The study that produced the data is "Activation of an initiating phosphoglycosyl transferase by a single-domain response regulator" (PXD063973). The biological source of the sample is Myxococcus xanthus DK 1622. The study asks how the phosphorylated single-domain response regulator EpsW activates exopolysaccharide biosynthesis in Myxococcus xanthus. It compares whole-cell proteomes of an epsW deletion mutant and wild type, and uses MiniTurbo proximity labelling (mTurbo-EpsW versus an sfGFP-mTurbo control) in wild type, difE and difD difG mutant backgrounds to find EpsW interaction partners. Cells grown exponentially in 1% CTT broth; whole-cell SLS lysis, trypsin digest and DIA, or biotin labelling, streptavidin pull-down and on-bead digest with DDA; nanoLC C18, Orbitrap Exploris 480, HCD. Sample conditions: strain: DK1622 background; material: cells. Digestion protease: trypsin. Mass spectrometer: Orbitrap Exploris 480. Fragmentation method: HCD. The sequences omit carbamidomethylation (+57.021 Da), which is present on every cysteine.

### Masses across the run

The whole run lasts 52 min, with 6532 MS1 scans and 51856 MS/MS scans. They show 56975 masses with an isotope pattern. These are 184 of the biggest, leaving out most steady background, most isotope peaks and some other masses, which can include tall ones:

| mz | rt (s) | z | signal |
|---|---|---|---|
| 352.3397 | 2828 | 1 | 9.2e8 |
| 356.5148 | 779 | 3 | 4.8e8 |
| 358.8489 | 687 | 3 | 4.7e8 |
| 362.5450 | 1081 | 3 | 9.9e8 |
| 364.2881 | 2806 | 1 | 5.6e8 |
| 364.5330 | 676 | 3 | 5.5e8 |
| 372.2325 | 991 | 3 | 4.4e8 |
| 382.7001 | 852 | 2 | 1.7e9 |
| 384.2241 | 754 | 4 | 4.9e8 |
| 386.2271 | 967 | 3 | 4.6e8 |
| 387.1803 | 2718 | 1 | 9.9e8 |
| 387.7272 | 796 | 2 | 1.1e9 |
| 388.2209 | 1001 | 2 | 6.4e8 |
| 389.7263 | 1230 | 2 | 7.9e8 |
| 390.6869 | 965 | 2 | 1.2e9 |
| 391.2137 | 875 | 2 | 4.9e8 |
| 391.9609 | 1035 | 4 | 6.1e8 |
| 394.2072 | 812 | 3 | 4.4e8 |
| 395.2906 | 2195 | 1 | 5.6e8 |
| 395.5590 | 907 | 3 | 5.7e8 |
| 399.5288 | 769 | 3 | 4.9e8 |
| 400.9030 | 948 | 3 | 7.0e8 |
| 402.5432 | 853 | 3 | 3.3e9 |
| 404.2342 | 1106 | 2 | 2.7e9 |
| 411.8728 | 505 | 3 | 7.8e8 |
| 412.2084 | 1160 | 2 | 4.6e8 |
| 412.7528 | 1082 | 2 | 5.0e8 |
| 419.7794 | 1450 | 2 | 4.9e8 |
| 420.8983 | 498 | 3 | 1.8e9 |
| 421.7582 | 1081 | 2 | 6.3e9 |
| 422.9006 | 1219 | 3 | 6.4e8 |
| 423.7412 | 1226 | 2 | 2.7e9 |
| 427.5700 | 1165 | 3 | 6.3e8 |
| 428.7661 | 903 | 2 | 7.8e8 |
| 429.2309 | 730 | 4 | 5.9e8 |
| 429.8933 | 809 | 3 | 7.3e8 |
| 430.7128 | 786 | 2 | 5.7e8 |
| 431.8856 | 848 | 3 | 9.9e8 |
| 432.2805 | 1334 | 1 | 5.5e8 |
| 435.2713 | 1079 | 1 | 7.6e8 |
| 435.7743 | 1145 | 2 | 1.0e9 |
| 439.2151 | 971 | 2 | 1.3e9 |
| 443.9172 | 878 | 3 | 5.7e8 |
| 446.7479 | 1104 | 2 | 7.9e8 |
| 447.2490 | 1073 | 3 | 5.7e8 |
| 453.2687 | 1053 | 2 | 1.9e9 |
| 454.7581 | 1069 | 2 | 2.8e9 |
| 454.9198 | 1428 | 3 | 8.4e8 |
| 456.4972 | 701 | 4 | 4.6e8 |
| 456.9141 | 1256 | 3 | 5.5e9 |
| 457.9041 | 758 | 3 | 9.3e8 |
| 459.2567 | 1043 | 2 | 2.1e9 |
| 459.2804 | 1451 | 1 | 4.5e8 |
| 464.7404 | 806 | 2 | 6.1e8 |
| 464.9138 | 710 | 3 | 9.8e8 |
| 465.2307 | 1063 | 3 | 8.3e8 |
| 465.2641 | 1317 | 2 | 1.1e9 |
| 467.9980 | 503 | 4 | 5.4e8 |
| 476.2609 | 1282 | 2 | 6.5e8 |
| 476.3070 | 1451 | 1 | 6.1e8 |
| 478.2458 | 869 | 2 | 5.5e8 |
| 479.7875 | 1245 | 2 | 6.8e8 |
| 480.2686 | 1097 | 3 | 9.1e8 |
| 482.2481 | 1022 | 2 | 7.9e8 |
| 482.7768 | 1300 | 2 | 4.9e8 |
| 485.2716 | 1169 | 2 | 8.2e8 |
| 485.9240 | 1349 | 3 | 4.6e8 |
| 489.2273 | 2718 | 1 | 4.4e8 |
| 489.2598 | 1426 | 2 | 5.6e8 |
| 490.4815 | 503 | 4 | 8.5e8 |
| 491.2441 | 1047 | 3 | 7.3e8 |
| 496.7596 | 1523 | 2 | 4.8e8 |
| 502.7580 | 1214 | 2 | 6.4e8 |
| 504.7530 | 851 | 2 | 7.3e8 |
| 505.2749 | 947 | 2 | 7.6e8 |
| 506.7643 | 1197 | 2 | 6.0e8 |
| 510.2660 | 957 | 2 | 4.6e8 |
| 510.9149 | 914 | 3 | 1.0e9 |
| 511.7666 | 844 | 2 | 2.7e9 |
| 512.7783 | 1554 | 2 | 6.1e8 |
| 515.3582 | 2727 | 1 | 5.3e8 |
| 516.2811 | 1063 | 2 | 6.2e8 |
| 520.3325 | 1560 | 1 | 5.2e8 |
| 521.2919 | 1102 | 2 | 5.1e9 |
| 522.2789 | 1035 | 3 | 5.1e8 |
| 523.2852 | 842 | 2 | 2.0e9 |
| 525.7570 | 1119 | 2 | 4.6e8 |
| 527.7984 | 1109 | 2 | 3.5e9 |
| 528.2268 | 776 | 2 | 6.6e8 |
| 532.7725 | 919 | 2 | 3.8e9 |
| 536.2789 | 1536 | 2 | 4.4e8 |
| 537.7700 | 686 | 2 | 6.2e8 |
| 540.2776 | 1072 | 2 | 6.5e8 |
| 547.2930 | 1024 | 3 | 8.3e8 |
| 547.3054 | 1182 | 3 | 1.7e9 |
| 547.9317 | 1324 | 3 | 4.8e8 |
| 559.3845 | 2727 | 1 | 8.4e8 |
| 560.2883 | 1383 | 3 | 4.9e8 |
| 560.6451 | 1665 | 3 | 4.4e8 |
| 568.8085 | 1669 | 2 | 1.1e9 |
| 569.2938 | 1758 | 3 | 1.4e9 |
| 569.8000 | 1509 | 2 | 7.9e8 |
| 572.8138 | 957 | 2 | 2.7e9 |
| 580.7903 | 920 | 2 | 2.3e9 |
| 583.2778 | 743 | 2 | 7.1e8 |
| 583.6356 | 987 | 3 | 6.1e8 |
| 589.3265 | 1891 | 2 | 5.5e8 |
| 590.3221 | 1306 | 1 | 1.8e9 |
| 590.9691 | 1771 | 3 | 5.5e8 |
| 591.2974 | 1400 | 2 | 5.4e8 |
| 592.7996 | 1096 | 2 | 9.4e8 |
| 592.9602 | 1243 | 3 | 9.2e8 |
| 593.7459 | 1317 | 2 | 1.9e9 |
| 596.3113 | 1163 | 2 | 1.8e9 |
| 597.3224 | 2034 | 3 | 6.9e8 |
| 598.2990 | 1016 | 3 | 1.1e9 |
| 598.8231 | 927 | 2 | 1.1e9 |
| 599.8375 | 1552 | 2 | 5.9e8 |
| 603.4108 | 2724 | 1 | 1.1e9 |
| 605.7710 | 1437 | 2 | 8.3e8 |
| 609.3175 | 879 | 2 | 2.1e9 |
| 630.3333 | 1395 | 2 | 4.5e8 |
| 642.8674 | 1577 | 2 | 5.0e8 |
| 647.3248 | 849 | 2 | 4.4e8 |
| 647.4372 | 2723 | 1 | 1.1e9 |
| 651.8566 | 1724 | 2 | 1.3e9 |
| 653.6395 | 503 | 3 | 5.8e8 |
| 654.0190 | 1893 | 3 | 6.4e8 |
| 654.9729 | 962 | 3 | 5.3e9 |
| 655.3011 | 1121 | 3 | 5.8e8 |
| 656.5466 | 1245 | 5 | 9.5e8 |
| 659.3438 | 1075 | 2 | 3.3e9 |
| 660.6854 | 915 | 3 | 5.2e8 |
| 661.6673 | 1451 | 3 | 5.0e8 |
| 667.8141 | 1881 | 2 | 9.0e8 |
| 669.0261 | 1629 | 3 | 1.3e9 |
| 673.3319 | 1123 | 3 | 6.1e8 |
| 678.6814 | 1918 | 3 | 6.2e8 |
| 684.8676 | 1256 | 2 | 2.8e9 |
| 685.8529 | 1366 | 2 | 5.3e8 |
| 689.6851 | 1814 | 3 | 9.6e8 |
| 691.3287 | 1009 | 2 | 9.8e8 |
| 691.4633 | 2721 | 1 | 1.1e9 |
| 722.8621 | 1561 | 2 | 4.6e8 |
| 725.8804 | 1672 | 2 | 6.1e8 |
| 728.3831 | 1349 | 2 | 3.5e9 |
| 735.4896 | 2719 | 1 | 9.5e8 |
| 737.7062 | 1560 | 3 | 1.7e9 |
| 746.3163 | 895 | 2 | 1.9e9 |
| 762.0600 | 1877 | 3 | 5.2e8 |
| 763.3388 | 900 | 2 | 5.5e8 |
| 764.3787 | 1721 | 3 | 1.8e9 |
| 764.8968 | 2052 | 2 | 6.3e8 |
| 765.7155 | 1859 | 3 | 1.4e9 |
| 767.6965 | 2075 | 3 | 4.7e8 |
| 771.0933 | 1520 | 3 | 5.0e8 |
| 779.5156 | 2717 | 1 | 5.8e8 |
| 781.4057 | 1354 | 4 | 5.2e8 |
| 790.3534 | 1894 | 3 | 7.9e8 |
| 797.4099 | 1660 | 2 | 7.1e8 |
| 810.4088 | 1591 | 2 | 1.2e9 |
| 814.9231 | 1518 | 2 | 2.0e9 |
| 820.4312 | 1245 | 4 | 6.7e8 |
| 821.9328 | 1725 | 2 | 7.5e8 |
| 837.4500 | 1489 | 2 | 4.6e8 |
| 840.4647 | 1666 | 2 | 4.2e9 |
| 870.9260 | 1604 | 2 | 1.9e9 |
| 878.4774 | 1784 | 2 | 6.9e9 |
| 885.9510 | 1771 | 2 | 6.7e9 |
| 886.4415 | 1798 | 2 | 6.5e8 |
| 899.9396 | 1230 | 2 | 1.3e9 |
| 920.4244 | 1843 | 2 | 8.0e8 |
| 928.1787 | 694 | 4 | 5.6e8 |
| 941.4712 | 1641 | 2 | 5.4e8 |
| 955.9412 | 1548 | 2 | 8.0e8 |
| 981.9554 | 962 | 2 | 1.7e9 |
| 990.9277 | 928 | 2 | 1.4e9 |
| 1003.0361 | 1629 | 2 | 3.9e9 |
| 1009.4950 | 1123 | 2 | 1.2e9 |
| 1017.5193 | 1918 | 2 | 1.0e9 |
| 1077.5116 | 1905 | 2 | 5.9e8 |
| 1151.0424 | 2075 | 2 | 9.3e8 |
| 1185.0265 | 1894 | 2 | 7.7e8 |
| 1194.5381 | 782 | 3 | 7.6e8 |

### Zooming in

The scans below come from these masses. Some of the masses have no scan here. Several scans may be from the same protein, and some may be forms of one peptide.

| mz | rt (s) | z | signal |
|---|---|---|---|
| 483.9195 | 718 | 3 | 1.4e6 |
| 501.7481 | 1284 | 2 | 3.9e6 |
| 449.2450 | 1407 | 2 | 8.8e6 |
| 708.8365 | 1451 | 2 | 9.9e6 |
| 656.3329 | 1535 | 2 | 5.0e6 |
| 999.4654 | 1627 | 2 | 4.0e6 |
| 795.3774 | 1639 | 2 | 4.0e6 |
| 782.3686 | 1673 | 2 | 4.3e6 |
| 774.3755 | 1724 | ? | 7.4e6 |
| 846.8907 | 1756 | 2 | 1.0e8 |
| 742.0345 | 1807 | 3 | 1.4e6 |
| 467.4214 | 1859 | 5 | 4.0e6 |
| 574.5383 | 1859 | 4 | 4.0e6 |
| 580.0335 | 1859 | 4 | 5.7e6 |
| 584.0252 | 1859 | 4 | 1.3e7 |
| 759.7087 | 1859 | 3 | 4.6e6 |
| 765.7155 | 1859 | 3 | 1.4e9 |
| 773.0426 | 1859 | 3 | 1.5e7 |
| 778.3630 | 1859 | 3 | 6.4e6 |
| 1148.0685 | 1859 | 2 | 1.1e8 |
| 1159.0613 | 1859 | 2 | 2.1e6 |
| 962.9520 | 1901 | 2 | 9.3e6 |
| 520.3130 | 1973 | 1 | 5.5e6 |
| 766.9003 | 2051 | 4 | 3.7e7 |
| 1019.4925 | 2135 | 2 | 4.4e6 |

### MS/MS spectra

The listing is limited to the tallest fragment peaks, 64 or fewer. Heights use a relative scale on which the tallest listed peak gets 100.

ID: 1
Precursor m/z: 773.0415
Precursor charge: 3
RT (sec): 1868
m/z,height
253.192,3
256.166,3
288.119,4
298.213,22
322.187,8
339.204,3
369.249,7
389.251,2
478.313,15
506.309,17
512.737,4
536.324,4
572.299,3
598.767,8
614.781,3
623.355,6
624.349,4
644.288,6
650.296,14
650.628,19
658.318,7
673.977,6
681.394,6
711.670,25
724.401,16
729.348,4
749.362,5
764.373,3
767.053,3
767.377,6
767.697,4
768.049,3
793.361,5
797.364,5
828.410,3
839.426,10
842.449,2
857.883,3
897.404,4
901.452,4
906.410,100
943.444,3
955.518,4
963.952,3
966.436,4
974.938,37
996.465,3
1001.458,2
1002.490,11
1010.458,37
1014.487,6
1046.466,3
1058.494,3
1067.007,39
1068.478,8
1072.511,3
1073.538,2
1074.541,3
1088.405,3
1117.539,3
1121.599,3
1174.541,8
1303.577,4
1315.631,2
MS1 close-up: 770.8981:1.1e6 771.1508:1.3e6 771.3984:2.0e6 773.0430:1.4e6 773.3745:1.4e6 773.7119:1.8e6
Hits: no confident match

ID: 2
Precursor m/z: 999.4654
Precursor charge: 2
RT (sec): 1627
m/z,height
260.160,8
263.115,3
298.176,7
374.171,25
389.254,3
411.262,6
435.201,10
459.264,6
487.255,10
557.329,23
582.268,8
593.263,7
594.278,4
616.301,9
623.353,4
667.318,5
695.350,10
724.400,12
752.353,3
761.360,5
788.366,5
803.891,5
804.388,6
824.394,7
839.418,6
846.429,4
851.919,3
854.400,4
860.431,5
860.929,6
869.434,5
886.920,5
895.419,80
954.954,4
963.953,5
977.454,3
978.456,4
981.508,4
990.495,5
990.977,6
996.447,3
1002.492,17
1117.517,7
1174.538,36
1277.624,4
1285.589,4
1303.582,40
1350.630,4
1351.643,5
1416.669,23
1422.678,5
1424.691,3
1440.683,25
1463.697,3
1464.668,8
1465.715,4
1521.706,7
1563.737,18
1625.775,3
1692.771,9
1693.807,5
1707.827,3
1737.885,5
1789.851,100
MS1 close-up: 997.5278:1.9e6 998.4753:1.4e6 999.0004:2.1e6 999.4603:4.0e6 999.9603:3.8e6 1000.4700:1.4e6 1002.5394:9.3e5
Hits:
1. AHPEFIEGDYDTSFLTR, probability 99%
Protein: Propionyl-CoA carboxylase, alpha subunit (pccA, Q1DDA2)
Labelled peaks: 389.25 [y3]; 623.35 [y5]; 724.40 [y6]; 839.42 [y7]; 1002.49 [y8]; 1117.52 [y9]; 1174.54 [y10]; 1303.58 [y11]; 1416.67 [y12]; 1563.74 [y13]; 1692.77 [y14]; 895.42 [y15 2+]; 963.95 [y16 2+]; 435.20 [b4]; 582.27 [b5]; 695.35 [b6]; 824.39 [b7]; 996.45 [b9]; 954.95 [y16-H2O 2+]; 374.17 [int. PEF]; 487.26 [int. PEFI]; 616.30 [int. PEFIE]

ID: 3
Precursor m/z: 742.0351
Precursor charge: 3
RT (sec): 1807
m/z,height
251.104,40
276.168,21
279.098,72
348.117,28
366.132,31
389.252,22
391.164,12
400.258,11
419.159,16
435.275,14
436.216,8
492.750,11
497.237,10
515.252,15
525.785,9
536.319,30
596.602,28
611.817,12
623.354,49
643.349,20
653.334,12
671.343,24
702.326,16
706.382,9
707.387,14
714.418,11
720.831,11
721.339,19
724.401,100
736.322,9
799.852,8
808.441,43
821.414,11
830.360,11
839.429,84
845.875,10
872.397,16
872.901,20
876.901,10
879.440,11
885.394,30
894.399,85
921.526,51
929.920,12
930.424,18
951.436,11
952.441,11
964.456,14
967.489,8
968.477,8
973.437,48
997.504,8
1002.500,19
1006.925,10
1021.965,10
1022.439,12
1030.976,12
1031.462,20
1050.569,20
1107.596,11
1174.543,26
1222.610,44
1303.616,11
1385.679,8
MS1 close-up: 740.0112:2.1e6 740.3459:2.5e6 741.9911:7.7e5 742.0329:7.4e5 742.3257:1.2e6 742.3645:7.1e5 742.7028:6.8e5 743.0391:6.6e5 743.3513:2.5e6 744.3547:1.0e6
Relative to scan 2, the neutral mass is about 226.17 Da heavier. Shared peaks include that scan's y3, y5, y6, y7, y8 and y10. Moved by the same mass: that scan's b5 to 808.44 (b7 here), b6 to 921.53 (b8 here), b7 to 1050.57 (b9 here), b9 to 1222.61 (b11 here).
Hits:
1. ILAHPEFIEGDYDTSFLTR, probability 99%
Protein: Propionyl-CoA carboxylase, alpha subunit (pccA, Q1DDA2)
Labelled peaks: 276.17 [y2]; 389.25 [y3]; 536.32 [y4]; 623.35 [y5]; 724.40 [y6]; 839.43 [y7]; 1002.50 [y8]; 1174.54 [y10]; 435.28 [b4]; 808.44 [b7]; 921.53 [b8]; 1050.57 [b9]; 525.79 [b9 2+]; 1107.60 [b10]; 1222.61 [b11]; 611.82 [b11 2+]; 1385.68 [b12]; 821.41 [y7-H2O]; 492.75 [y8-H2O 2+]; 251.10 [int. DY-CO]; 279.10 [int. DY]

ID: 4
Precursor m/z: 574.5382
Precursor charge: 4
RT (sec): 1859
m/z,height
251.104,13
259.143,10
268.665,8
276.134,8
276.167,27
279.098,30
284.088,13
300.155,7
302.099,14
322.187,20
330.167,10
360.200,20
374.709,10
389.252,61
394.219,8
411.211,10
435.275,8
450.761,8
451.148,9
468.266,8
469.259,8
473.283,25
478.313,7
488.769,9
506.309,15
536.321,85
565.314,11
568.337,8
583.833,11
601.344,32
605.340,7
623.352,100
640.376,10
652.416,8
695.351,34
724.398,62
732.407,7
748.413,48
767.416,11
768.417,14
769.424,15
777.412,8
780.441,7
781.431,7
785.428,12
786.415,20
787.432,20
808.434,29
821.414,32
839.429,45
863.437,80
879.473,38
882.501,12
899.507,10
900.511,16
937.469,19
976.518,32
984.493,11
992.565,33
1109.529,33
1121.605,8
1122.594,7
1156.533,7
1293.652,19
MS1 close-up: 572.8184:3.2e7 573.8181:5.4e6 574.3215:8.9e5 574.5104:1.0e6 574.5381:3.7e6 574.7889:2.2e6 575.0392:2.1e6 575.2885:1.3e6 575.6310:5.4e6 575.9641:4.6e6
Compared with scan 3, this peptide measures about 71.04 Da heavier. The peaks in common include scan 3's y2, y3, y4, y5, y6 and y7. Moved by the same mass: that scan's b4 to 506.31 (b5 here), b7 to 879.47 (b8 here), b8 to 992.57 (b9 here), b9 to 1121.61 (b10 here), b11 to 1293.65 (b12 here).
Hits:
1. AILAHPEFIEGDYDTSFLTR, probability 99%
Protein: Propionyl-CoA carboxylase, alpha subunit (pccA, Q1DDA2)
Labelled peaks: 276.17 [y2]; 389.25 [y3]; 536.32 [y4]; 268.67 [y4 2+]; 623.35 [y5]; 724.40 [y6]; 839.43 [y7]; 506.31 [b5]; 732.41 [b7]; 879.47 [b8]; 992.57 [b9]; 1121.61 [b10]; 1293.65 [b12]; 259.14 [y2-NH3]; 605.34 [y5-H2O]; 821.41 [y7-H2O]; 411.21 [y7-H2O 2+]; 984.49 [y8-H2O]; 1156.53 [y10-H2O]; 478.31 [a5]; 251.10 [int. DY-CO]; 279.10 [int. DY]; 284.09 [int. EGD-H2O]; 300.16 [int. IEG]; 302.10 [int. EGD]; 322.19 [int. LAH]; 435.28 [int. ILAH]; 451.15 [int. GDYD]
Further peaks fit a co-eluting peptide: GLLDFQLNAR (2+, m/z 573.82): 360.20 [y3]; 473.28 [y4]; 601.34 [y5]; 748.41 [y6]; 787.43 [b7]; 863.44 [y7]; 976.52 [y8]

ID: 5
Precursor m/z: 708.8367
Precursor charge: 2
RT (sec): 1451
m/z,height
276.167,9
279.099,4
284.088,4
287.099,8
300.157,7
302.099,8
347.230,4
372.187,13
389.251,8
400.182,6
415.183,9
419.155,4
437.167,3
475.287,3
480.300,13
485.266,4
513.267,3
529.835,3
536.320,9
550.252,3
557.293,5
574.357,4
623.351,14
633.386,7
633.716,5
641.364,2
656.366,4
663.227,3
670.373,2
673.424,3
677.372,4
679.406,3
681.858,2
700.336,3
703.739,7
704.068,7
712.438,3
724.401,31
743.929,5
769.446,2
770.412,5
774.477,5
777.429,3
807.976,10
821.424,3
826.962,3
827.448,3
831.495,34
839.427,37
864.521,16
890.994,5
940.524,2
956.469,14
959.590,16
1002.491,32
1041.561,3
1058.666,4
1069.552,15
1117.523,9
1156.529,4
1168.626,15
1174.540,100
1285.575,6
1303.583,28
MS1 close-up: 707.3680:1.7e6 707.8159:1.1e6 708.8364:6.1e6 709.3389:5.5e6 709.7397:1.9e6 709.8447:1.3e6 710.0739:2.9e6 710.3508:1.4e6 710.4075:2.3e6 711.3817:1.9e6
Relative to scan 2, the neutral mass is about 581.26 Da lighter. Shared peaks include that scan's y3, y5, y6, y7, y8, y9, y10 and y11. Moved by the same mass: that scan's b9 to 415.18 (b4 here).
Hits:
1. IEGDYDTSFLTR, probability 99%
Protein: Propionyl-CoA carboxylase, alpha subunit (pccA, Q1DDA2)
Labelled peaks: 276.17 [y2]; 389.25 [y3]; 536.32 [y4]; 623.35 [y5]; 724.40 [y6]; 839.43 [y7]; 1002.49 [y8]; 1117.52 [y9]; 1174.54 [y10]; 1303.58 [y11]; 300.16 [b3]; 415.18 [b4]; 821.42 [y7-H2O]; 550.25 [y9-H2O 2+]; 1156.53 [y10-H2O]; 1285.58 [y11-H2O]; 279.10 [int. DY]; 284.09 [int. EGD-H2O]; 302.10 [int. EGD]

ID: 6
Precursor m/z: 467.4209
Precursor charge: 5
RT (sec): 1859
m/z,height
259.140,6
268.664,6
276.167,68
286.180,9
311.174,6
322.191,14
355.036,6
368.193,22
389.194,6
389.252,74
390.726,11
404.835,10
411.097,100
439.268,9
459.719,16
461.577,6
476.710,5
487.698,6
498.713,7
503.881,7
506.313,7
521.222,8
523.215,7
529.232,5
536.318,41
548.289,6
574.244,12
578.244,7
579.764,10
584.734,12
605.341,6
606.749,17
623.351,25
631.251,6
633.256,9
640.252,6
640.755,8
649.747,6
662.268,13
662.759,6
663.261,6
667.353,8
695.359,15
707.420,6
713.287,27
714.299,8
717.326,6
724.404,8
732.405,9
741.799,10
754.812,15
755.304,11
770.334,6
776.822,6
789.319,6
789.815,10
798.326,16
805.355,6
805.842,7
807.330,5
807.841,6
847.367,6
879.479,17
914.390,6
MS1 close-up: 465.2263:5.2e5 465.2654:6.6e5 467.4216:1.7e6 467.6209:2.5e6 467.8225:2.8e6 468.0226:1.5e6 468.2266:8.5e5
Relative to scan 4, this peptide measures about 37.94 Da heavier. Recurring here: scan 4's b7, b8, y2, y3, y4, y4 2+, y5 and y6.
Hits:
1. AILAHPEFIEGDYDTSFLTR and a calcium ion in place of two protons (+37.947 Da), position not fixed by the fragments, probability 90%
Protein: Propionyl-CoA carboxylase, alpha subunit (pccA, Q1DDA2)
Labelled peaks: 276.17 [y2]; 389.25 [y3]; 536.32 [y4]; 268.66 [y4 2+]; 623.35 [y5]; 724.40 [y6]; 578.24 [y9 2+]; 606.75 [y10 2+]; 914.39 [y15 2+]; 506.31 [b5]; 732.41 [b7]; 879.48 [b8]; 805.36 [b14 2+]; 259.14 [y2-NH3]; 605.34 [y5-H2O]; 662.27 [y11-H2O 2+]; 662.76 [y11-NH3 2+]; 322.19 [int. LAH]; 663.26 [y11-NH3 2+ 13C]

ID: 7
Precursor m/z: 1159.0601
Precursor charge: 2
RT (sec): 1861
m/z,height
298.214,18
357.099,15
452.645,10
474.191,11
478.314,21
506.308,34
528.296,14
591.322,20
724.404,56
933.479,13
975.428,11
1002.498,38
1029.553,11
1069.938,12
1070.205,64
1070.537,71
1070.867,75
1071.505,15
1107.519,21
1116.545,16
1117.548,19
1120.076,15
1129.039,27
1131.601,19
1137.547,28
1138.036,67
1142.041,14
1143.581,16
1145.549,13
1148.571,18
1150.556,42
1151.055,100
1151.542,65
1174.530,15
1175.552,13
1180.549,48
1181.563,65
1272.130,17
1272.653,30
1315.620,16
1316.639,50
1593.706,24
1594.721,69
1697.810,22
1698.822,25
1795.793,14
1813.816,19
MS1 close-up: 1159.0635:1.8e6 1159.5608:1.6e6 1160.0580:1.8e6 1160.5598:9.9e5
Hits:
1. AILAHPEFIEGDYDTSFLTR + a sodium ion in place of a proton (+21.982 Da) (site open), probability 40%
Protein: Propionyl-CoA carboxylase, alpha subunit (pccA, Q1DDA2), if the peptide is right
Labelled peaks: 724.40 [y6]; 1002.50 [y8]; 1174.53 [y10]; 298.21 [b3]; 506.31 [b5]; 1143.58 [b10]; 1315.62 [b12]; 1593.71 [b14]; 478.31 [a5]; 1150.56 [precursor-NH3 2+]; 1151.06 [precursor-NH3 2+ 13C]

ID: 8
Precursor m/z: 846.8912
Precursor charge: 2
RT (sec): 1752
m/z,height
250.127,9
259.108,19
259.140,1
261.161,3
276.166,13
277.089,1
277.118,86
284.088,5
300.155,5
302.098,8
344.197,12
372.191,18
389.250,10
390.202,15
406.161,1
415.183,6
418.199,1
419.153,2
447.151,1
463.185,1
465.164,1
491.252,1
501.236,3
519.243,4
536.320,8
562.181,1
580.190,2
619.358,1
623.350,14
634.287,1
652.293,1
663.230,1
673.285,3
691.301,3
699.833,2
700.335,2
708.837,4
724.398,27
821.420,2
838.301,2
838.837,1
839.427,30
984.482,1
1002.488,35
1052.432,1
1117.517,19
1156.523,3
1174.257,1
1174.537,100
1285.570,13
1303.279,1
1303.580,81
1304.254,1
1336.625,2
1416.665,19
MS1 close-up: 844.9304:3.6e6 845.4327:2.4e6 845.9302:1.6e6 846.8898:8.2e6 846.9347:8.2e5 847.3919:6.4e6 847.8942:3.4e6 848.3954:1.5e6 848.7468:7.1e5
Against scan 5, the neutral mass is about 276.11 Da heavier. Recurring here: scan 5's y4, y5, y6, y7, y8, y9, y10 and y11.
Hits:
1. EFIEGDYDTSFLTR, probability 99%
Protein: Propionyl-CoA carboxylase, alpha subunit (pccA, Q1DDA2)
Labelled peaks: 276.17 [y2]; 389.25 [y3]; 536.32 [y4]; 623.35 [y5]; 724.40 [y6]; 839.43 [y7]; 1002.49 [y8]; 1117.52 [y9]; 1174.54 [y10]; 1303.58 [y11]; 652.29 [y11 2+]; 1416.67 [y12]; 708.84 [y12 2+]; 277.12 [b2]; 390.20 [b3]; 519.24 [b4]; 259.14 [y2-NH3]; 821.42 [y7-H2O]; 984.48 [y8-H2O]; 1156.52 [y10-H2O]; 1285.57 [y11-H2O]; 699.83 [y12-H2O 2+]; 259.11 [b2-H2O]; 372.19 [b3-H2O]; 501.24 [b4-H2O]; 673.29 [b6-H2O]; 491.25 [a4]; 261.16 [int. FI]; 284.09 [int. EGD-H2O]; 300.16 [int. IEG]; 302.10 [int. EGD]; 415.18 [int. IEGD]; 465.16 [int. EGDY]; 700.34 [y12-H2O 2+ 13C]

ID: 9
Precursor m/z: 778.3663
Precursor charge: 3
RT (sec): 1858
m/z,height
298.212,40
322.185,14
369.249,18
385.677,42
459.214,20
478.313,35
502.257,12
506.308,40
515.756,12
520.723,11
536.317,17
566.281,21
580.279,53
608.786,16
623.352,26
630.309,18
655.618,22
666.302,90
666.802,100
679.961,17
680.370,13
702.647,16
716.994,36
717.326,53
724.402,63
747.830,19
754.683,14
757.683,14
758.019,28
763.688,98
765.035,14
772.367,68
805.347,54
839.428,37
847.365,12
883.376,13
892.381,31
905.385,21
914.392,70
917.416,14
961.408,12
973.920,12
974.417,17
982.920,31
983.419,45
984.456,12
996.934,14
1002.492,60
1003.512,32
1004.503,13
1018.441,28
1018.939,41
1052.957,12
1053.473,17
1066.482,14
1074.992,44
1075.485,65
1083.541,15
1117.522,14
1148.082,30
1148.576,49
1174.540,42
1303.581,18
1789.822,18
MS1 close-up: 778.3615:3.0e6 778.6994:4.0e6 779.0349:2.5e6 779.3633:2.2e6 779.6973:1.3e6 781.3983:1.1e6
Relative to scan 4, the neutral mass is about 37.95 Da heavier. Recurring here: scan 4's b5, y4, y5, y6 and y7. Shifted by that mass: that scan's b8 to 917.42.
Hits:
1. AILAHPEFIEGDYDTSFLTR, carrying a potassium ion in place of a proton (+37.956 Da) at an undetermined site, probability 90%
Protein: Propionyl-CoA carboxylase, alpha subunit (pccA, Q1DDA2)
Labelled peaks: 536.32 [y4]; 623.35 [y5]; 724.40 [y6]; 839.43 [y7]; 1002.49 [y8]; 1117.52 [y9]; 1174.54 [y10]; 1303.58 [y11]; 914.39 [y15 2+]; 982.92 [y16 2+]; 1018.44 [y17 2+]; 1074.99 [y18 2+]; 716.99 [y18 3+]; 754.68 [y19 3+]; 298.21 [b3]; 369.25 [b4]; 506.31 [b5]; 385.68 [b7 2+]; 917.42 [b8]; 459.21 [b8 2+]; 515.76 [b9 2+]; 580.28 [b10 2+]; 608.79 [b11 2+]; 666.30 [b12 2+]; 747.83 [b13 2+]; 805.35 [b14 2+]; 905.39 [y15-H2O 2+]; 973.92 [y16-H2O 2+]; 974.42 [y16-NH3 2+]; 1066.48 [y18-NH3 2+]; 478.31 [a5]; 772.37 [precursor-H2O 3+]; 322.19 [int. LAH]; 666.80 [b12 2+ 13C]; 717.33 [y18 3+ 13C]; 983.42 [y16 2+ 13C]; 1018.94 [y17 2+ 13C]; 1075.49 [y18 2+ 13C]

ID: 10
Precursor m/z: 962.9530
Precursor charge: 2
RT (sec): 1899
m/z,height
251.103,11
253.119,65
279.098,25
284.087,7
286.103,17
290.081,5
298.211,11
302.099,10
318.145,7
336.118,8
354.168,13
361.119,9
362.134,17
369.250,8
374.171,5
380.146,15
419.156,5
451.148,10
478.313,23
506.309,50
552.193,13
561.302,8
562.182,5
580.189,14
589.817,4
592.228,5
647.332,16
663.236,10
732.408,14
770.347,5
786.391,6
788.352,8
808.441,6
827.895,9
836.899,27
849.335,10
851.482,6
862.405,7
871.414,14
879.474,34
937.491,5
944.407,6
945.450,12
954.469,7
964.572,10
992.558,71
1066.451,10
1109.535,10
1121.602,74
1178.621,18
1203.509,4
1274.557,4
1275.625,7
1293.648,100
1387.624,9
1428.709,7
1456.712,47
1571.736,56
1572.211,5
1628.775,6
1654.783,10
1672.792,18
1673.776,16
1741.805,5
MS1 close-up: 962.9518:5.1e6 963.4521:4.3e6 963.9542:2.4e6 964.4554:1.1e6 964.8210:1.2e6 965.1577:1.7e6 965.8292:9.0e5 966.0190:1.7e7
Compared with scan 4, the neutral mass is about 370.23 Da lighter. Shared peaks include scan 4's b5, b7, b8, b9, b10 and b12. Shifted by that mass: that scan's y5 to 253.12 (y2 here), y6 to 354.17 (y3 here).
Hits:
1. AILAHPEFIEGDYDTSF, probability 99%
Protein: Propionyl-CoA carboxylase, alpha subunit (pccA, Q1DDA2)
Labelled peaks: 253.12 [y2]; 354.17 [y3]; 298.21 [b3]; 369.25 [b4]; 506.31 [b5]; 732.41 [b7]; 879.47 [b8]; 992.56 [b9]; 1121.60 [b10]; 561.30 [b10 2+]; 1178.62 [b11]; 589.82 [b11 2+]; 1293.65 [b12]; 647.33 [b12 2+]; 1456.71 [b13]; 1571.74 [b14]; 1672.79 [b15]; 836.90 [b15 2+]; 1654.78 [b15-H2O]; 827.90 [b15-H2O 2+]; 1741.81 [b16-H2O]; 871.41 [b16-H2O 2+]; 478.31 [a5]; 851.48 [a8]; 1428.71 [a13]; 251.10 [int. DY-CO]; 279.10 [int. DY]; 284.09 [int. EGD-H2O]; 302.10 [int. EGD]; 336.12 [int. GDY]; 362.13 [int. YDT-H2O]; 374.17 [int. PEF]; 380.15 [int. YDT]; 451.15 [int. GDYD]

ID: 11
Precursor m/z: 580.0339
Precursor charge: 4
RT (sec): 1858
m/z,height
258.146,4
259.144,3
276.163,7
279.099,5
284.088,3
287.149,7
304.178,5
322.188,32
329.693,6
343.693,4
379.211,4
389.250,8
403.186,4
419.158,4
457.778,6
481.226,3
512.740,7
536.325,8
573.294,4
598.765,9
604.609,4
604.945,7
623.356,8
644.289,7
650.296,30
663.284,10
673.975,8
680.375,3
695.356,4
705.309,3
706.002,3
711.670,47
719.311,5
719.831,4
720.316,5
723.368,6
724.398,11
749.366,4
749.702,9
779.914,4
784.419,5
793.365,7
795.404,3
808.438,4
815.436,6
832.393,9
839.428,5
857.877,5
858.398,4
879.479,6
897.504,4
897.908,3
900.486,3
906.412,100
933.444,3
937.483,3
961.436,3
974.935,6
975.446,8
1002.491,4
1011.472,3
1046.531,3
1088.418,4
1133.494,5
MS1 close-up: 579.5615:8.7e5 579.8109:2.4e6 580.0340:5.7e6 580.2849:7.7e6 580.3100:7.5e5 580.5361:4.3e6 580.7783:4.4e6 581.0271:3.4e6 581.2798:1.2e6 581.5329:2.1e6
Relative to scan 4, the neutral mass is about 21.98 Da heavier. The peaks in common include that scan's b8, y2, y3, y4, y5, y6 and y7.
Hits:
1. AILAHPEFIEGDYDTSFLTR, carrying a sodium ion in place of a proton (+21.982 Da) at an undetermined site, probability 90%
Protein: Propionyl-CoA carboxylase, alpha subunit (pccA, Q1DDA2)
Labelled peaks: 276.16 [y2]; 389.25 [y3]; 536.33 [y4]; 623.36 [y5]; 724.40 [y6]; 839.43 [y7]; 1002.49 [y8]; 598.77 [y10 2+]; 663.28 [y11 2+]; 719.83 [y12 2+]; 793.37 [y13 2+]; 857.88 [y14 2+]; 906.41 [y15 2+]; 974.94 [y16 2+]; 650.30 [y16 3+]; 673.98 [y17 3+]; 711.67 [y18 3+]; 749.37 [y19 3+]; 879.48 [b8]; 259.14 [y2-NH3]; 897.91 [y15-NH3 2+]; 279.10 [int. YD]; 322.19 [int. LAH]; 749.70 [y19 3+ 13C]

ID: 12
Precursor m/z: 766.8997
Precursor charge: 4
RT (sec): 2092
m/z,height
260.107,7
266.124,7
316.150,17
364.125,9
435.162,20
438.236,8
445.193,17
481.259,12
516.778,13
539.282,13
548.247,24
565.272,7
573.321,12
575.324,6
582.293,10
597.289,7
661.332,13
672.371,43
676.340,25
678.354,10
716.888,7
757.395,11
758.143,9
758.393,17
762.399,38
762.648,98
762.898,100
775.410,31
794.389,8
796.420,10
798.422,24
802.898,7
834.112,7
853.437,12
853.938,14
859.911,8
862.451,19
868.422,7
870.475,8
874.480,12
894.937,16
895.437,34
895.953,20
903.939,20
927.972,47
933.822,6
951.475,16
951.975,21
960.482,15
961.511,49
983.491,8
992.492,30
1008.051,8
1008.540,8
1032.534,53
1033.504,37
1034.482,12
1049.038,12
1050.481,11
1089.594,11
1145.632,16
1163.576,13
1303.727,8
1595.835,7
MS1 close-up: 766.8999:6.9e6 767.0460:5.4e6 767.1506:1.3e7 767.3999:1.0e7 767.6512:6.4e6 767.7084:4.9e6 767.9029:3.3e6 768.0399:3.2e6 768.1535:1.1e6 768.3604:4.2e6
Hits:
1. QHDALLGAEDPKLSEMALLASVVHTYQK, probability 99%
Protein: Propionyl-CoA carboxylase, alpha subunit (pccA, Q1DDA2)
Labelled peaks: 438.24 [y3]; 539.28 [y4]; 676.34 [y5]; 775.41 [y6]; 874.48 [y7]; 961.51 [y8]; 481.26 [y8 2+]; 1032.53 [y9]; 516.78 [y9 2+]; 1145.63 [y10]; 573.32 [y10 2+]; 1008.05 [y18 2+]; 672.37 [y18 3+]; 796.42 [y22 3+]; 834.11 [y23 3+]; 933.82 [y26 3+]; 266.12 [b2]; 565.27 [b5]; 678.35 [b6]; 1050.48 [b10]; 802.90 [b15 2+]; 868.42 [b16 2+]; 903.94 [b17 2+]; 960.48 [b18 2+]; 757.40 [y6-H2O]; 758.39 [y6-NH3]; 364.13 [b3-NH3]; 435.16 [b4-NH3]; 548.25 [b5-NH3]; 661.33 [b6-NH3]; 794.39 [b15-NH3 2+]; 859.91 [b16-NH3 2+]; 894.94 [b17-H2O 2+]; 895.44 [b17-NH3 2+]; 951.48 [b18-H2O 2+]; 951.98 [b18-NH3 2+]; 762.40 [precursor-H2O 4+]; 762.65 [precursor-NH3 4+]; 762.90 [precursor-NH3 4+ 13C]

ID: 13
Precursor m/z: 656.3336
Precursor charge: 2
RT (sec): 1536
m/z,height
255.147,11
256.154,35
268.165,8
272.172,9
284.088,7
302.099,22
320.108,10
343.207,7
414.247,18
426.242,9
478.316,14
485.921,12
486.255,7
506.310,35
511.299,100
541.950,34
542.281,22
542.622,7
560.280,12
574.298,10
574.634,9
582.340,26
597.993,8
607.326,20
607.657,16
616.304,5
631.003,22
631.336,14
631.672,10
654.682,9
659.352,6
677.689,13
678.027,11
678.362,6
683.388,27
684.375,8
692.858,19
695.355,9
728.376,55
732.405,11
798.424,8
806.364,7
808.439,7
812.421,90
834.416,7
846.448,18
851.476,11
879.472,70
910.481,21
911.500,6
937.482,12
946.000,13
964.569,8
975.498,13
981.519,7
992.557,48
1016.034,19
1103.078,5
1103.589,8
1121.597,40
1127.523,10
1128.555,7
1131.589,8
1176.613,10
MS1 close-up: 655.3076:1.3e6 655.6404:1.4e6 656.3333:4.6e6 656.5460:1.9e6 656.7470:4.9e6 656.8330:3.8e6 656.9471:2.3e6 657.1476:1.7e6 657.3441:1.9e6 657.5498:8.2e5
Against scan 10, the neutral mass is about 613.24 Da lighter. The peaks in common include that scan's b5, b7, b8, b9 and b10.
Hits:
1. AILAHPEFIEGD, probability 99%
Protein: Propionyl-CoA carboxylase, alpha subunit (pccA, Q1DDA2)
Labelled peaks: 320.11 [y3]; 806.36 [y7]; 506.31 [b5]; 732.41 [b7]; 879.47 [b8]; 992.56 [b9]; 1121.60 [b10]; 302.10 [y3-H2O]; 1103.59 [b10-H2O]; 478.32 [a5]; 851.48 [a8]

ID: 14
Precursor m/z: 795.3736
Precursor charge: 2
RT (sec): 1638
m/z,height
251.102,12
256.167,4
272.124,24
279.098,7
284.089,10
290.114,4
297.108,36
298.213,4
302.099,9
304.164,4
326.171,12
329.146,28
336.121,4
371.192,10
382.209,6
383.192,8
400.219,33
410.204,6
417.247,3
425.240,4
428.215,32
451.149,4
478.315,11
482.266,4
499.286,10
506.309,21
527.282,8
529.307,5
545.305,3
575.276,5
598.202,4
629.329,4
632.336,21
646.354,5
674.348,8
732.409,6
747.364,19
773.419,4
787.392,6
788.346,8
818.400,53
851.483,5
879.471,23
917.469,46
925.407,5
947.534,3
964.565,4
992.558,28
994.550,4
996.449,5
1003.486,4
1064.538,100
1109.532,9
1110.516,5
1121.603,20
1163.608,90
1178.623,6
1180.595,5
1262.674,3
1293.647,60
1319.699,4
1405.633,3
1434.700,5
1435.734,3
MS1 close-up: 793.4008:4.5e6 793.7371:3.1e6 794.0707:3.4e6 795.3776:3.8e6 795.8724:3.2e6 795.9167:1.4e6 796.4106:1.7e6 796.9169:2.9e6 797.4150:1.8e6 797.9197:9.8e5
Compared with scan 13, this peptide measures about 278.08 Da heavier. Shared peaks include that scan's b5, b7, b8, b9 and b10. Moved by the same mass: scan 13's y3 to 598.20 (y5 here).
Hits:
1. AILAHPEFIEGDYD, probability 90%
Protein: Propionyl-CoA carboxylase, alpha subunit (pccA, Q1DDA2)
Labelled peaks: 297.11 [y2]; 598.20 [y5]; 1405.63 [y12]; 298.21 [b3]; 506.31 [b5]; 732.41 [b7]; 879.47 [b8]; 992.56 [b9]; 1121.60 [b10]; 1178.62 [b11]; 1293.65 [b12]; 279.10 [y2-H2O]; 451.15 [y4-H2O]; 478.32 [a5]; 851.48 [a8]; 964.57 [a9]; 284.09 [int. EGD-H2O]; 302.10 [int. EGD]; 336.12 [int. GDY]

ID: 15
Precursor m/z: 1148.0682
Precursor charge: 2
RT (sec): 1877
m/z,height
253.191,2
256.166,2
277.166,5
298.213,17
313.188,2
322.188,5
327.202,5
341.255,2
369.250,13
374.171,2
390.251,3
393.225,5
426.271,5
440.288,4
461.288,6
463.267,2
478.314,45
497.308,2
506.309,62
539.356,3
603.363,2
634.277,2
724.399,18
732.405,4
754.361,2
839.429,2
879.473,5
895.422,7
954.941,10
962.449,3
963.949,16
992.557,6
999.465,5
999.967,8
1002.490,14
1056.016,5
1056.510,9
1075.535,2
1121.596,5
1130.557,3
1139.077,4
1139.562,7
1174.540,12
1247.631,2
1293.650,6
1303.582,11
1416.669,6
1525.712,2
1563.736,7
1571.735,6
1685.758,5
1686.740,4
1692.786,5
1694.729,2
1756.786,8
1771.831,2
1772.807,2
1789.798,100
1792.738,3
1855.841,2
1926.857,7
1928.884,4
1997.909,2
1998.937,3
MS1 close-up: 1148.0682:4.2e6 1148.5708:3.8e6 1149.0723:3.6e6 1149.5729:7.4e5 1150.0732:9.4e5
Same neutral mass as scan 4, in a different charge state and at about the same time. Shared peaks include scan 4's b5, b7, b8, b9, b10, b12, y6 and y7.
Hits:
1. AILAHPEFIEGDYDTSFLTR, probability 99%
Protein: Propionyl-CoA carboxylase, alpha subunit (pccA, Q1DDA2)
Labelled peaks: 724.40 [y6]; 839.43 [y7]; 1002.49 [y8]; 1174.54 [y10]; 1303.58 [y11]; 1416.67 [y12]; 1563.74 [y13]; 1692.79 [y14]; 895.42 [y15 2+]; 963.95 [y16 2+]; 1997.91 [y17]; 999.47 [y17 2+]; 1056.02 [y18 2+]; 298.21 [b3]; 369.25 [b4]; 506.31 [b5]; 603.36 [b6]; 732.41 [b7]; 879.47 [b8]; 992.56 [b9]; 1121.60 [b10]; 1293.65 [b12]; 1571.74 [b14]; 1771.83 [y15-H2O]; 1772.81 [y15-NH3]; 954.94 [y16-H2O 2+]; 341.26 [a4]; 478.31 [a5]; 1139.56 [precursor-NH3 2+]; 322.19 [int. LAH]; 374.17 [int. PEF]; 999.97 [y17 2+ 13C]; 1056.51 [y18 2+ 13C]

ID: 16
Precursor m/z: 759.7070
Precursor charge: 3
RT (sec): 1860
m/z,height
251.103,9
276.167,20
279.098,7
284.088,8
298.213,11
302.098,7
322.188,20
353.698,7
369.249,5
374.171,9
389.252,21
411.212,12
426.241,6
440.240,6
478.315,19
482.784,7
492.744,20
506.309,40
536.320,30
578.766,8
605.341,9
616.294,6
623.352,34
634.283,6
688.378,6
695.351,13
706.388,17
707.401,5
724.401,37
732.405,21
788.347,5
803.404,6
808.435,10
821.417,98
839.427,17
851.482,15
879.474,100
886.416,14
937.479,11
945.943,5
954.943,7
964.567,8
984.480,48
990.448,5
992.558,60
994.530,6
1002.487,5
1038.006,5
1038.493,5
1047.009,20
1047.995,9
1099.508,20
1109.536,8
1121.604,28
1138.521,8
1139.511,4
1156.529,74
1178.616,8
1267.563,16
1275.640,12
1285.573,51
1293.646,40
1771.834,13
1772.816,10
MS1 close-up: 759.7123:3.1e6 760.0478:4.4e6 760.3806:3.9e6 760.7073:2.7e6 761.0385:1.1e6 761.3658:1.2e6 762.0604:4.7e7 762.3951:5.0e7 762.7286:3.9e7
Hits: no peptide assigned

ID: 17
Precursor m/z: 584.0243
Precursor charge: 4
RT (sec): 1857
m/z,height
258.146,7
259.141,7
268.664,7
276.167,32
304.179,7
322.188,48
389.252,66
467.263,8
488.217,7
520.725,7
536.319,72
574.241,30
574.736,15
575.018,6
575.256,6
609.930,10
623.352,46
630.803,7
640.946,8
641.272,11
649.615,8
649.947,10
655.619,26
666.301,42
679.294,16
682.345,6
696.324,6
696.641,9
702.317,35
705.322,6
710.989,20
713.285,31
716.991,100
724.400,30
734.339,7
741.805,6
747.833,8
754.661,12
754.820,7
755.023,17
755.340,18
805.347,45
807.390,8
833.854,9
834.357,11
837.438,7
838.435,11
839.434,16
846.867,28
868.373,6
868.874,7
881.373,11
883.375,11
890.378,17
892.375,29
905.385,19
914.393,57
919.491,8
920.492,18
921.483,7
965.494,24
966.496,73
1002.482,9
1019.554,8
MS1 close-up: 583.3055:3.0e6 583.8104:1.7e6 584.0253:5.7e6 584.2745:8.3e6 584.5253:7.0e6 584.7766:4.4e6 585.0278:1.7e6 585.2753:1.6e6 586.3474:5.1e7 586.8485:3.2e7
The same neutral mass as scan 6, at another charge and at about the same time. Shared peaks include that scan's b14 2+, y2, y3, y4, y4 2+, y5, y6 and y15 2+.
Hits:
1. AILAHPEFIEGDYDTSFLTR + a calcium ion in place of two protons (+37.947 Da) (site open), probability 90%
Protein: Propionyl-CoA carboxylase, alpha subunit (pccA, Q1DDA2)
Labelled peaks: 276.17 [y2]; 389.25 [y3]; 536.32 [y4]; 268.66 [y4 2+]; 623.35 [y5]; 724.40 [y6]; 839.43 [y7]; 1002.48 [y8]; 914.39 [y15 2+]; 655.62 [y16 3+]; 679.29 [y17 3+]; 716.99 [y18 3+]; 666.30 [b12 2+]; 747.83 [b13 2+]; 805.35 [b14 2+]; 259.14 [y2-NH3]; 905.39 [y15-H2O 2+]; 846.87 [b15-H2O 2+]; 890.38 [b16-H2O 2+]; 322.19 [int. LAH]

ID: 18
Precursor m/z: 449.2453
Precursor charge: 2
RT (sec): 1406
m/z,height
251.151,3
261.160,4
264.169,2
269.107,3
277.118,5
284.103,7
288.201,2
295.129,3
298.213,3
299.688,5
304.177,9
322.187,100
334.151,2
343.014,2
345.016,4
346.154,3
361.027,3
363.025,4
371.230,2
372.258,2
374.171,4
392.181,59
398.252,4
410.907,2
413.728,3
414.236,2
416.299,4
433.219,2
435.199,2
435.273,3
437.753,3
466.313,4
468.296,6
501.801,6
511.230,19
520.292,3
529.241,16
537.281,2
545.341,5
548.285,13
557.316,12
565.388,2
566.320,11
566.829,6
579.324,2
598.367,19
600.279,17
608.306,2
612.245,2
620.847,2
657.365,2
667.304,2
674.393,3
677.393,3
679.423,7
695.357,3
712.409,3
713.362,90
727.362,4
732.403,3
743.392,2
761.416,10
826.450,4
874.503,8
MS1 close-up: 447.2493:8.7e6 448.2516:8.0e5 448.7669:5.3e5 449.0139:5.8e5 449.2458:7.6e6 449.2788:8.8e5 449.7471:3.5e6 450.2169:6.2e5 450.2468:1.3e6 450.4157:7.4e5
Against scan 14, this peptide measures about 692.26 Da lighter. Recurring here: that scan's b3 and b7. Shifted by that mass: scan 14's y12 to 713.36 (y6 here).
Hits:
1. AILAHPEF, probability 99%
Protein: Propionyl-CoA carboxylase, alpha subunit (pccA, Q1DDA2)
Labelled peaks: 295.13 [y2]; 392.18 [y3]; 529.24 [y4]; 600.28 [y5]; 713.36 [y6]; 826.45 [y7]; 413.73 [y7 2+]; 298.21 [b3]; 732.40 [b7]; 277.12 [y2-H2O]; 374.17 [y3-H2O]; 511.23 [y4-H2O]; 695.36 [y6-H2O]; 322.19 [int. LAH]; 435.20 [int. AHPE]; 435.27 [int. ILAH]

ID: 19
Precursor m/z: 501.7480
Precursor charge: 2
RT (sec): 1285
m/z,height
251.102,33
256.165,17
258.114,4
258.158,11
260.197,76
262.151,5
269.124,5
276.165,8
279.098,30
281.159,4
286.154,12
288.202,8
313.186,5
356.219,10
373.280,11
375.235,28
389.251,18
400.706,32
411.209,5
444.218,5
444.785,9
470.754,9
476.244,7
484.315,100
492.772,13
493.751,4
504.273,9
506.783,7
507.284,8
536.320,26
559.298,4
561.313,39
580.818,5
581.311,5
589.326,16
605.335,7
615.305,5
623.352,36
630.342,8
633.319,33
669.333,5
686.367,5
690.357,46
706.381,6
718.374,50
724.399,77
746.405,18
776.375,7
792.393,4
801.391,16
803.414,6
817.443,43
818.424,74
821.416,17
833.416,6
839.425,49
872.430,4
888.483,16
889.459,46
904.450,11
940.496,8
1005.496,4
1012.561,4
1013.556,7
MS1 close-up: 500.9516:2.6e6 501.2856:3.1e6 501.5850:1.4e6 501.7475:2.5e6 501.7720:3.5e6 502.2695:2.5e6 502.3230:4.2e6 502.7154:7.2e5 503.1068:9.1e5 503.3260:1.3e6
Relative to scan 5, the neutral mass is about 414.18 Da lighter. Shared peaks include scan 5's y2, y3, y4, y5, y6 and y7.
Hits:
1. YDTSFLTR, probability 99%
Protein: Propionyl-CoA carboxylase, alpha subunit (pccA, Q1DDA2)
Labelled peaks: 276.17 [y2]; 389.25 [y3]; 536.32 [y4]; 623.35 [y5]; 724.40 [y6]; 839.43 [y7]; 279.10 [b2]; 258.16 [y2-H2O]; 605.34 [y5-H2O]; 821.42 [y7-H2O]; 411.21 [y7-H2O 2+]; 251.10 [a2]

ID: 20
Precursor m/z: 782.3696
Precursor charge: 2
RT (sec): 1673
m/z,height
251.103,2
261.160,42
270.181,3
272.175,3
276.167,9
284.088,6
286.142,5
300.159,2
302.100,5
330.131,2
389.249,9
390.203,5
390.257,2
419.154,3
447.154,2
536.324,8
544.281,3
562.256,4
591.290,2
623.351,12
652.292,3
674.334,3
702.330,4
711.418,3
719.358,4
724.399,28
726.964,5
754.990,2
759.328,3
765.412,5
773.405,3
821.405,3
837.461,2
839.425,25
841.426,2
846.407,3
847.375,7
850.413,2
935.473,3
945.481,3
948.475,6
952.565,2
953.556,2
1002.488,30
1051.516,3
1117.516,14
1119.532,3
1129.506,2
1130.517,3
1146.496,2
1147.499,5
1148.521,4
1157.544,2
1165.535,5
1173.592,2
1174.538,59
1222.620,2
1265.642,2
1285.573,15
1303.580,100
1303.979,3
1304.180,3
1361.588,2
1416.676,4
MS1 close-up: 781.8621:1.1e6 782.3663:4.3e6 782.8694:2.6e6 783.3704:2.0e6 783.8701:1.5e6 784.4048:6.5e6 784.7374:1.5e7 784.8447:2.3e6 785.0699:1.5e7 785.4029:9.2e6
Relative to scan 8, this peptide measures about 129.04 Da lighter. The peaks in common include scan 8's y6, y7, y8, y9, y10, y11, y11 2+ and y12. Moved by the same mass: scan 8's b3 to 261.16 (b2 here), b4 to 390.20 (b3 here).
Hits:
1. FIEGDYDTSFLTR, probability 99%
Protein: Propionyl-CoA carboxylase, alpha subunit (pccA, Q1DDA2)
Labelled peaks: 276.17 [y2]; 389.25 [y3]; 536.32 [y4]; 623.35 [y5]; 724.40 [y6]; 839.43 [y7]; 1002.49 [y8]; 1117.52 [y9]; 1174.54 [y10]; 1303.58 [y11]; 652.29 [y11 2+]; 1416.68 [y12]; 261.16 [b2]; 390.20 [b3]; 562.26 [b5]; 1285.57 [y11-H2O]; 284.09 [int. EGD-H2O]; 302.10 [int. EGD]

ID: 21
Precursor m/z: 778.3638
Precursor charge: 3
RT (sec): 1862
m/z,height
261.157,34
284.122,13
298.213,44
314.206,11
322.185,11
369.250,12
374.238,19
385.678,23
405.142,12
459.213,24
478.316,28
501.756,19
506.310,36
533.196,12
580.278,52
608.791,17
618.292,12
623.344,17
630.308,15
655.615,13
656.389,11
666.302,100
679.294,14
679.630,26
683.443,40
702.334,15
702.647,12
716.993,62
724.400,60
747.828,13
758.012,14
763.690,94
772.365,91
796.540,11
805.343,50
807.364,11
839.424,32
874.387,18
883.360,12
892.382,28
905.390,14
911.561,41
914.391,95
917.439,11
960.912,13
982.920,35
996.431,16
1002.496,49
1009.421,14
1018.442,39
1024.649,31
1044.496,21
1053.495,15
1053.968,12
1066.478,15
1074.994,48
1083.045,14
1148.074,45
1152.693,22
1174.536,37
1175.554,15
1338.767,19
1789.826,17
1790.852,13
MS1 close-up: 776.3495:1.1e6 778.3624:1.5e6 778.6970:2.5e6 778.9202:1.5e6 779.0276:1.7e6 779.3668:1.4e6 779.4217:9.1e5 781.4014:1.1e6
Same neutral mass as scan 6, at another charge and at about the same time. A modification may sit on another residue here, which would move the fragments between the two sites. Shared peaks include that scan's b5, b14 2+, y5, y6 and y15 2+.
Hits:
1. AILAHPEFIEGDYDTSFLTR and a calcium ion in place of two protons (+37.947 Da), position not fixed by the fragments, probability 90%
Protein: Propionyl-CoA carboxylase, alpha subunit (pccA, Q1DDA2)
Labelled peaks: 623.34 [y5]; 724.40 [y6]; 839.42 [y7]; 1002.50 [y8]; 501.76 [y8 2+]; 1174.54 [y10]; 914.39 [y15 2+]; 982.92 [y16 2+]; 1018.44 [y17 2+]; 679.29 [y17 3+]; 1074.99 [y18 2+]; 716.99 [y18 3+]; 298.21 [b3]; 369.25 [b4]; 506.31 [b5]; 385.68 [b7 2+]; 459.21 [b8 2+]; 580.28 [b10 2+]; 608.79 [b11 2+]; 666.30 [b12 2+]; 747.83 [b13 2+]; 805.34 [b14 2+]; 905.39 [y15-H2O 2+]; 1009.42 [y17-H2O 2+]; 1066.48 [y18-NH3 2+]; 478.32 [a5]; 772.37 [precursor-H2O 3+]; 322.19 [int. LAH]; 679.63 [y17 3+ 13C]

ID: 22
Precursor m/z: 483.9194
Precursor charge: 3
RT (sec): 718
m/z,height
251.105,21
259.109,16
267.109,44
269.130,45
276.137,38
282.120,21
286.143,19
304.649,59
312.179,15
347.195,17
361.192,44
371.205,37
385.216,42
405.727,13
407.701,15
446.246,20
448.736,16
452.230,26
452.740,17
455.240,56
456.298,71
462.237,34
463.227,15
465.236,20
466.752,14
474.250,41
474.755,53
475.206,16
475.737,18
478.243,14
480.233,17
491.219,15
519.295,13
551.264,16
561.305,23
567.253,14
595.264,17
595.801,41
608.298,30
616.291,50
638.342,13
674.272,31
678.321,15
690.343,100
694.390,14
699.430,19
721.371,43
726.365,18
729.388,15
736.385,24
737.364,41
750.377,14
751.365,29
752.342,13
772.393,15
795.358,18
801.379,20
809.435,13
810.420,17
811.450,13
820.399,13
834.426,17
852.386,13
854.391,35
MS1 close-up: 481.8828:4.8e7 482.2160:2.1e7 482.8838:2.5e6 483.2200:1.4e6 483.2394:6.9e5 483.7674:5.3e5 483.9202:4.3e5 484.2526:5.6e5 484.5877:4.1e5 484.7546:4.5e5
Hits:
1. RQHDALLGAEDPK, probability 50%
Protein: Propionyl-CoA carboxylase, alpha subunit (pccA, Q1DDA2), if the peptide is right
Labelled peaks: 616.29 [y6]; 729.39 [y7]; 269.13 [b4 2+]; 608.30 [b5]; 304.65 [b5 2+]; 721.37 [b6]; 361.19 [b6 2+]; 446.25 [b8 2+]; 448.74 [y9-NH3 2+]; 478.24 [precursor-NH3 3+]

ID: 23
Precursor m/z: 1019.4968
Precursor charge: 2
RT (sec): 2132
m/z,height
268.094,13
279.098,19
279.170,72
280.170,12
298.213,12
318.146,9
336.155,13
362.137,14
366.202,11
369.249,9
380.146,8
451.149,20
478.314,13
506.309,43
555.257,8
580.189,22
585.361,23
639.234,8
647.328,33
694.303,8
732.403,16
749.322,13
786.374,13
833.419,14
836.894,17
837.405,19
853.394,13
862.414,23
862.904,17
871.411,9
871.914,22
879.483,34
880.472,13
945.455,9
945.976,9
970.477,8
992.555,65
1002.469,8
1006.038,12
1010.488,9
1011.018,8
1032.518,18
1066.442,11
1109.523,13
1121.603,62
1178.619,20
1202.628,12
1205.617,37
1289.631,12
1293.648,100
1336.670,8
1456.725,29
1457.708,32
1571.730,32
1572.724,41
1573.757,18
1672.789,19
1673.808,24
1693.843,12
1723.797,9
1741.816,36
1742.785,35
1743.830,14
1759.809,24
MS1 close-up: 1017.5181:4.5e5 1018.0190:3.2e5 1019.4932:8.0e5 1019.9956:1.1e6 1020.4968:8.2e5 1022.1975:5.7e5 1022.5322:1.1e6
Compared with scan 10, this peptide measures about 113.09 Da heavier. The peaks in common include that scan's b10, b11, b12, b12 2+, b13, b14, b15 and b15 2+. Shifted by that mass: scan 10's y2 to 366.20 (y3 here).
Hits:
1. AILAHPEFIEGDYDTSFL, probability 99%
Protein: Propionyl-CoA carboxylase, alpha subunit (pccA, Q1DDA2)
Labelled peaks: 279.17 [y2]; 366.20 [y3]; 298.21 [b3]; 369.25 [b4]; 506.31 [b5]; 732.40 [b7]; 879.48 [b8]; 992.56 [b9]; 1121.60 [b10]; 1178.62 [b11]; 1293.65 [b12]; 647.33 [b12 2+]; 1456.73 [b13]; 1571.73 [b14]; 786.37 [b14 2+]; 1672.79 [b15]; 836.89 [b15 2+]; 1759.81 [b16]; 1741.82 [b16-H2O]; 871.41 [b16-H2O 2+]; 478.31 [a5]; 1010.49 [precursor-H2O 2+]; 279.10 [int. DY]; 318.15 [int. TSF-H2O]; 336.16 [int. TSF]; 362.14 [int. YDT-H2O]; 380.15 [int. YDT]; 451.15 [int. GDYD]; 1572.72 [b14 13C]

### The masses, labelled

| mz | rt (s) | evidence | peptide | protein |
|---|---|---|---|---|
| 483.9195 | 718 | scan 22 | RQHDALLGAEDPK (uncertain) | pccA, if the peptide is right |
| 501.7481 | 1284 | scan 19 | YDTSFLTR | pccA |
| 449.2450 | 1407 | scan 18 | AILAHPEF | pccA |
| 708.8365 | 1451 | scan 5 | IEGDYDTSFLTR | pccA |
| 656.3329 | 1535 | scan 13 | AILAHPEFIEGD | pccA |
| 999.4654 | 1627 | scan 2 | AHPEFIEGDYDTSFLTR | pccA |
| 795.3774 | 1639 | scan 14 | AILAHPEFIEGDYD | pccA |
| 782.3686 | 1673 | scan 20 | FIEGDYDTSFLTR | pccA |
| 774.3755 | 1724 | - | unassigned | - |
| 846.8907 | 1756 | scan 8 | EFIEGDYDTSFLTR | pccA |
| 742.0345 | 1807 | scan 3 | ILAHPEFIEGDYDTSFLTR | pccA |
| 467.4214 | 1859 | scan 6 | AILAHPEFIEGDYDTSFLTR with a calcium ion in place of two protons (+37.947 Da); the site is not settled | pccA |
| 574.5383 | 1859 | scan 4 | AILAHPEFIEGDYDTSFLTR | pccA |
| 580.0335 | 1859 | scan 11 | AILAHPEFIEGDYDTSFLTR and a sodium ion in place of a proton (+21.982 Da), position not fixed by the fragments | pccA |
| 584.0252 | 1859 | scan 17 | AILAHPEFIEGDYDTSFLTR and a calcium ion in place of two protons (+37.947 Da), position not fixed by the fragments | pccA |
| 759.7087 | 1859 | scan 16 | unassigned | - |
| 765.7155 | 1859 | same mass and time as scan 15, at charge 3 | AILAHPEFIEGDYDTSFLTR | pccA |
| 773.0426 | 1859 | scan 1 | unassigned | - |
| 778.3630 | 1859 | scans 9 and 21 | AILAHPEFIEGDYDTSFLTR + a potassium ion in place of a proton (+37.956 Da) (site open) | pccA |
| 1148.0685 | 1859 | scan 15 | AILAHPEFIEGDYDTSFLTR | pccA |
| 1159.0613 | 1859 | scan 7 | AILAHPEFIEGDYDTSFLTR + a sodium ion in place of a proton (+21.982 Da) (site open) (only a guess) | pccA, if the peptide is right |
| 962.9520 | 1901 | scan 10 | AILAHPEFIEGDYDTSF | pccA |
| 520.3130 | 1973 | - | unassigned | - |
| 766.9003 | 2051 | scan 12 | QHDALLGAEDPKLSEMALLASVVHTYQK | pccA |
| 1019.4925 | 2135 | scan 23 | AILAHPEFIEGDYDTSFL | pccA |

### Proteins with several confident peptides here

- Scans 2, 3, 4, 5, 6, 8, 9, 10, 11, 12, 13, 14, 15, 17, 18, 19, 20, 21 and 23: 13 peptides of Propionyl-CoA carboxylase, alpha subunit (pccA, Q1DDA2). These scans cover residues 425-472 of its 505 residues. Scans 7 and 22 may belong here too.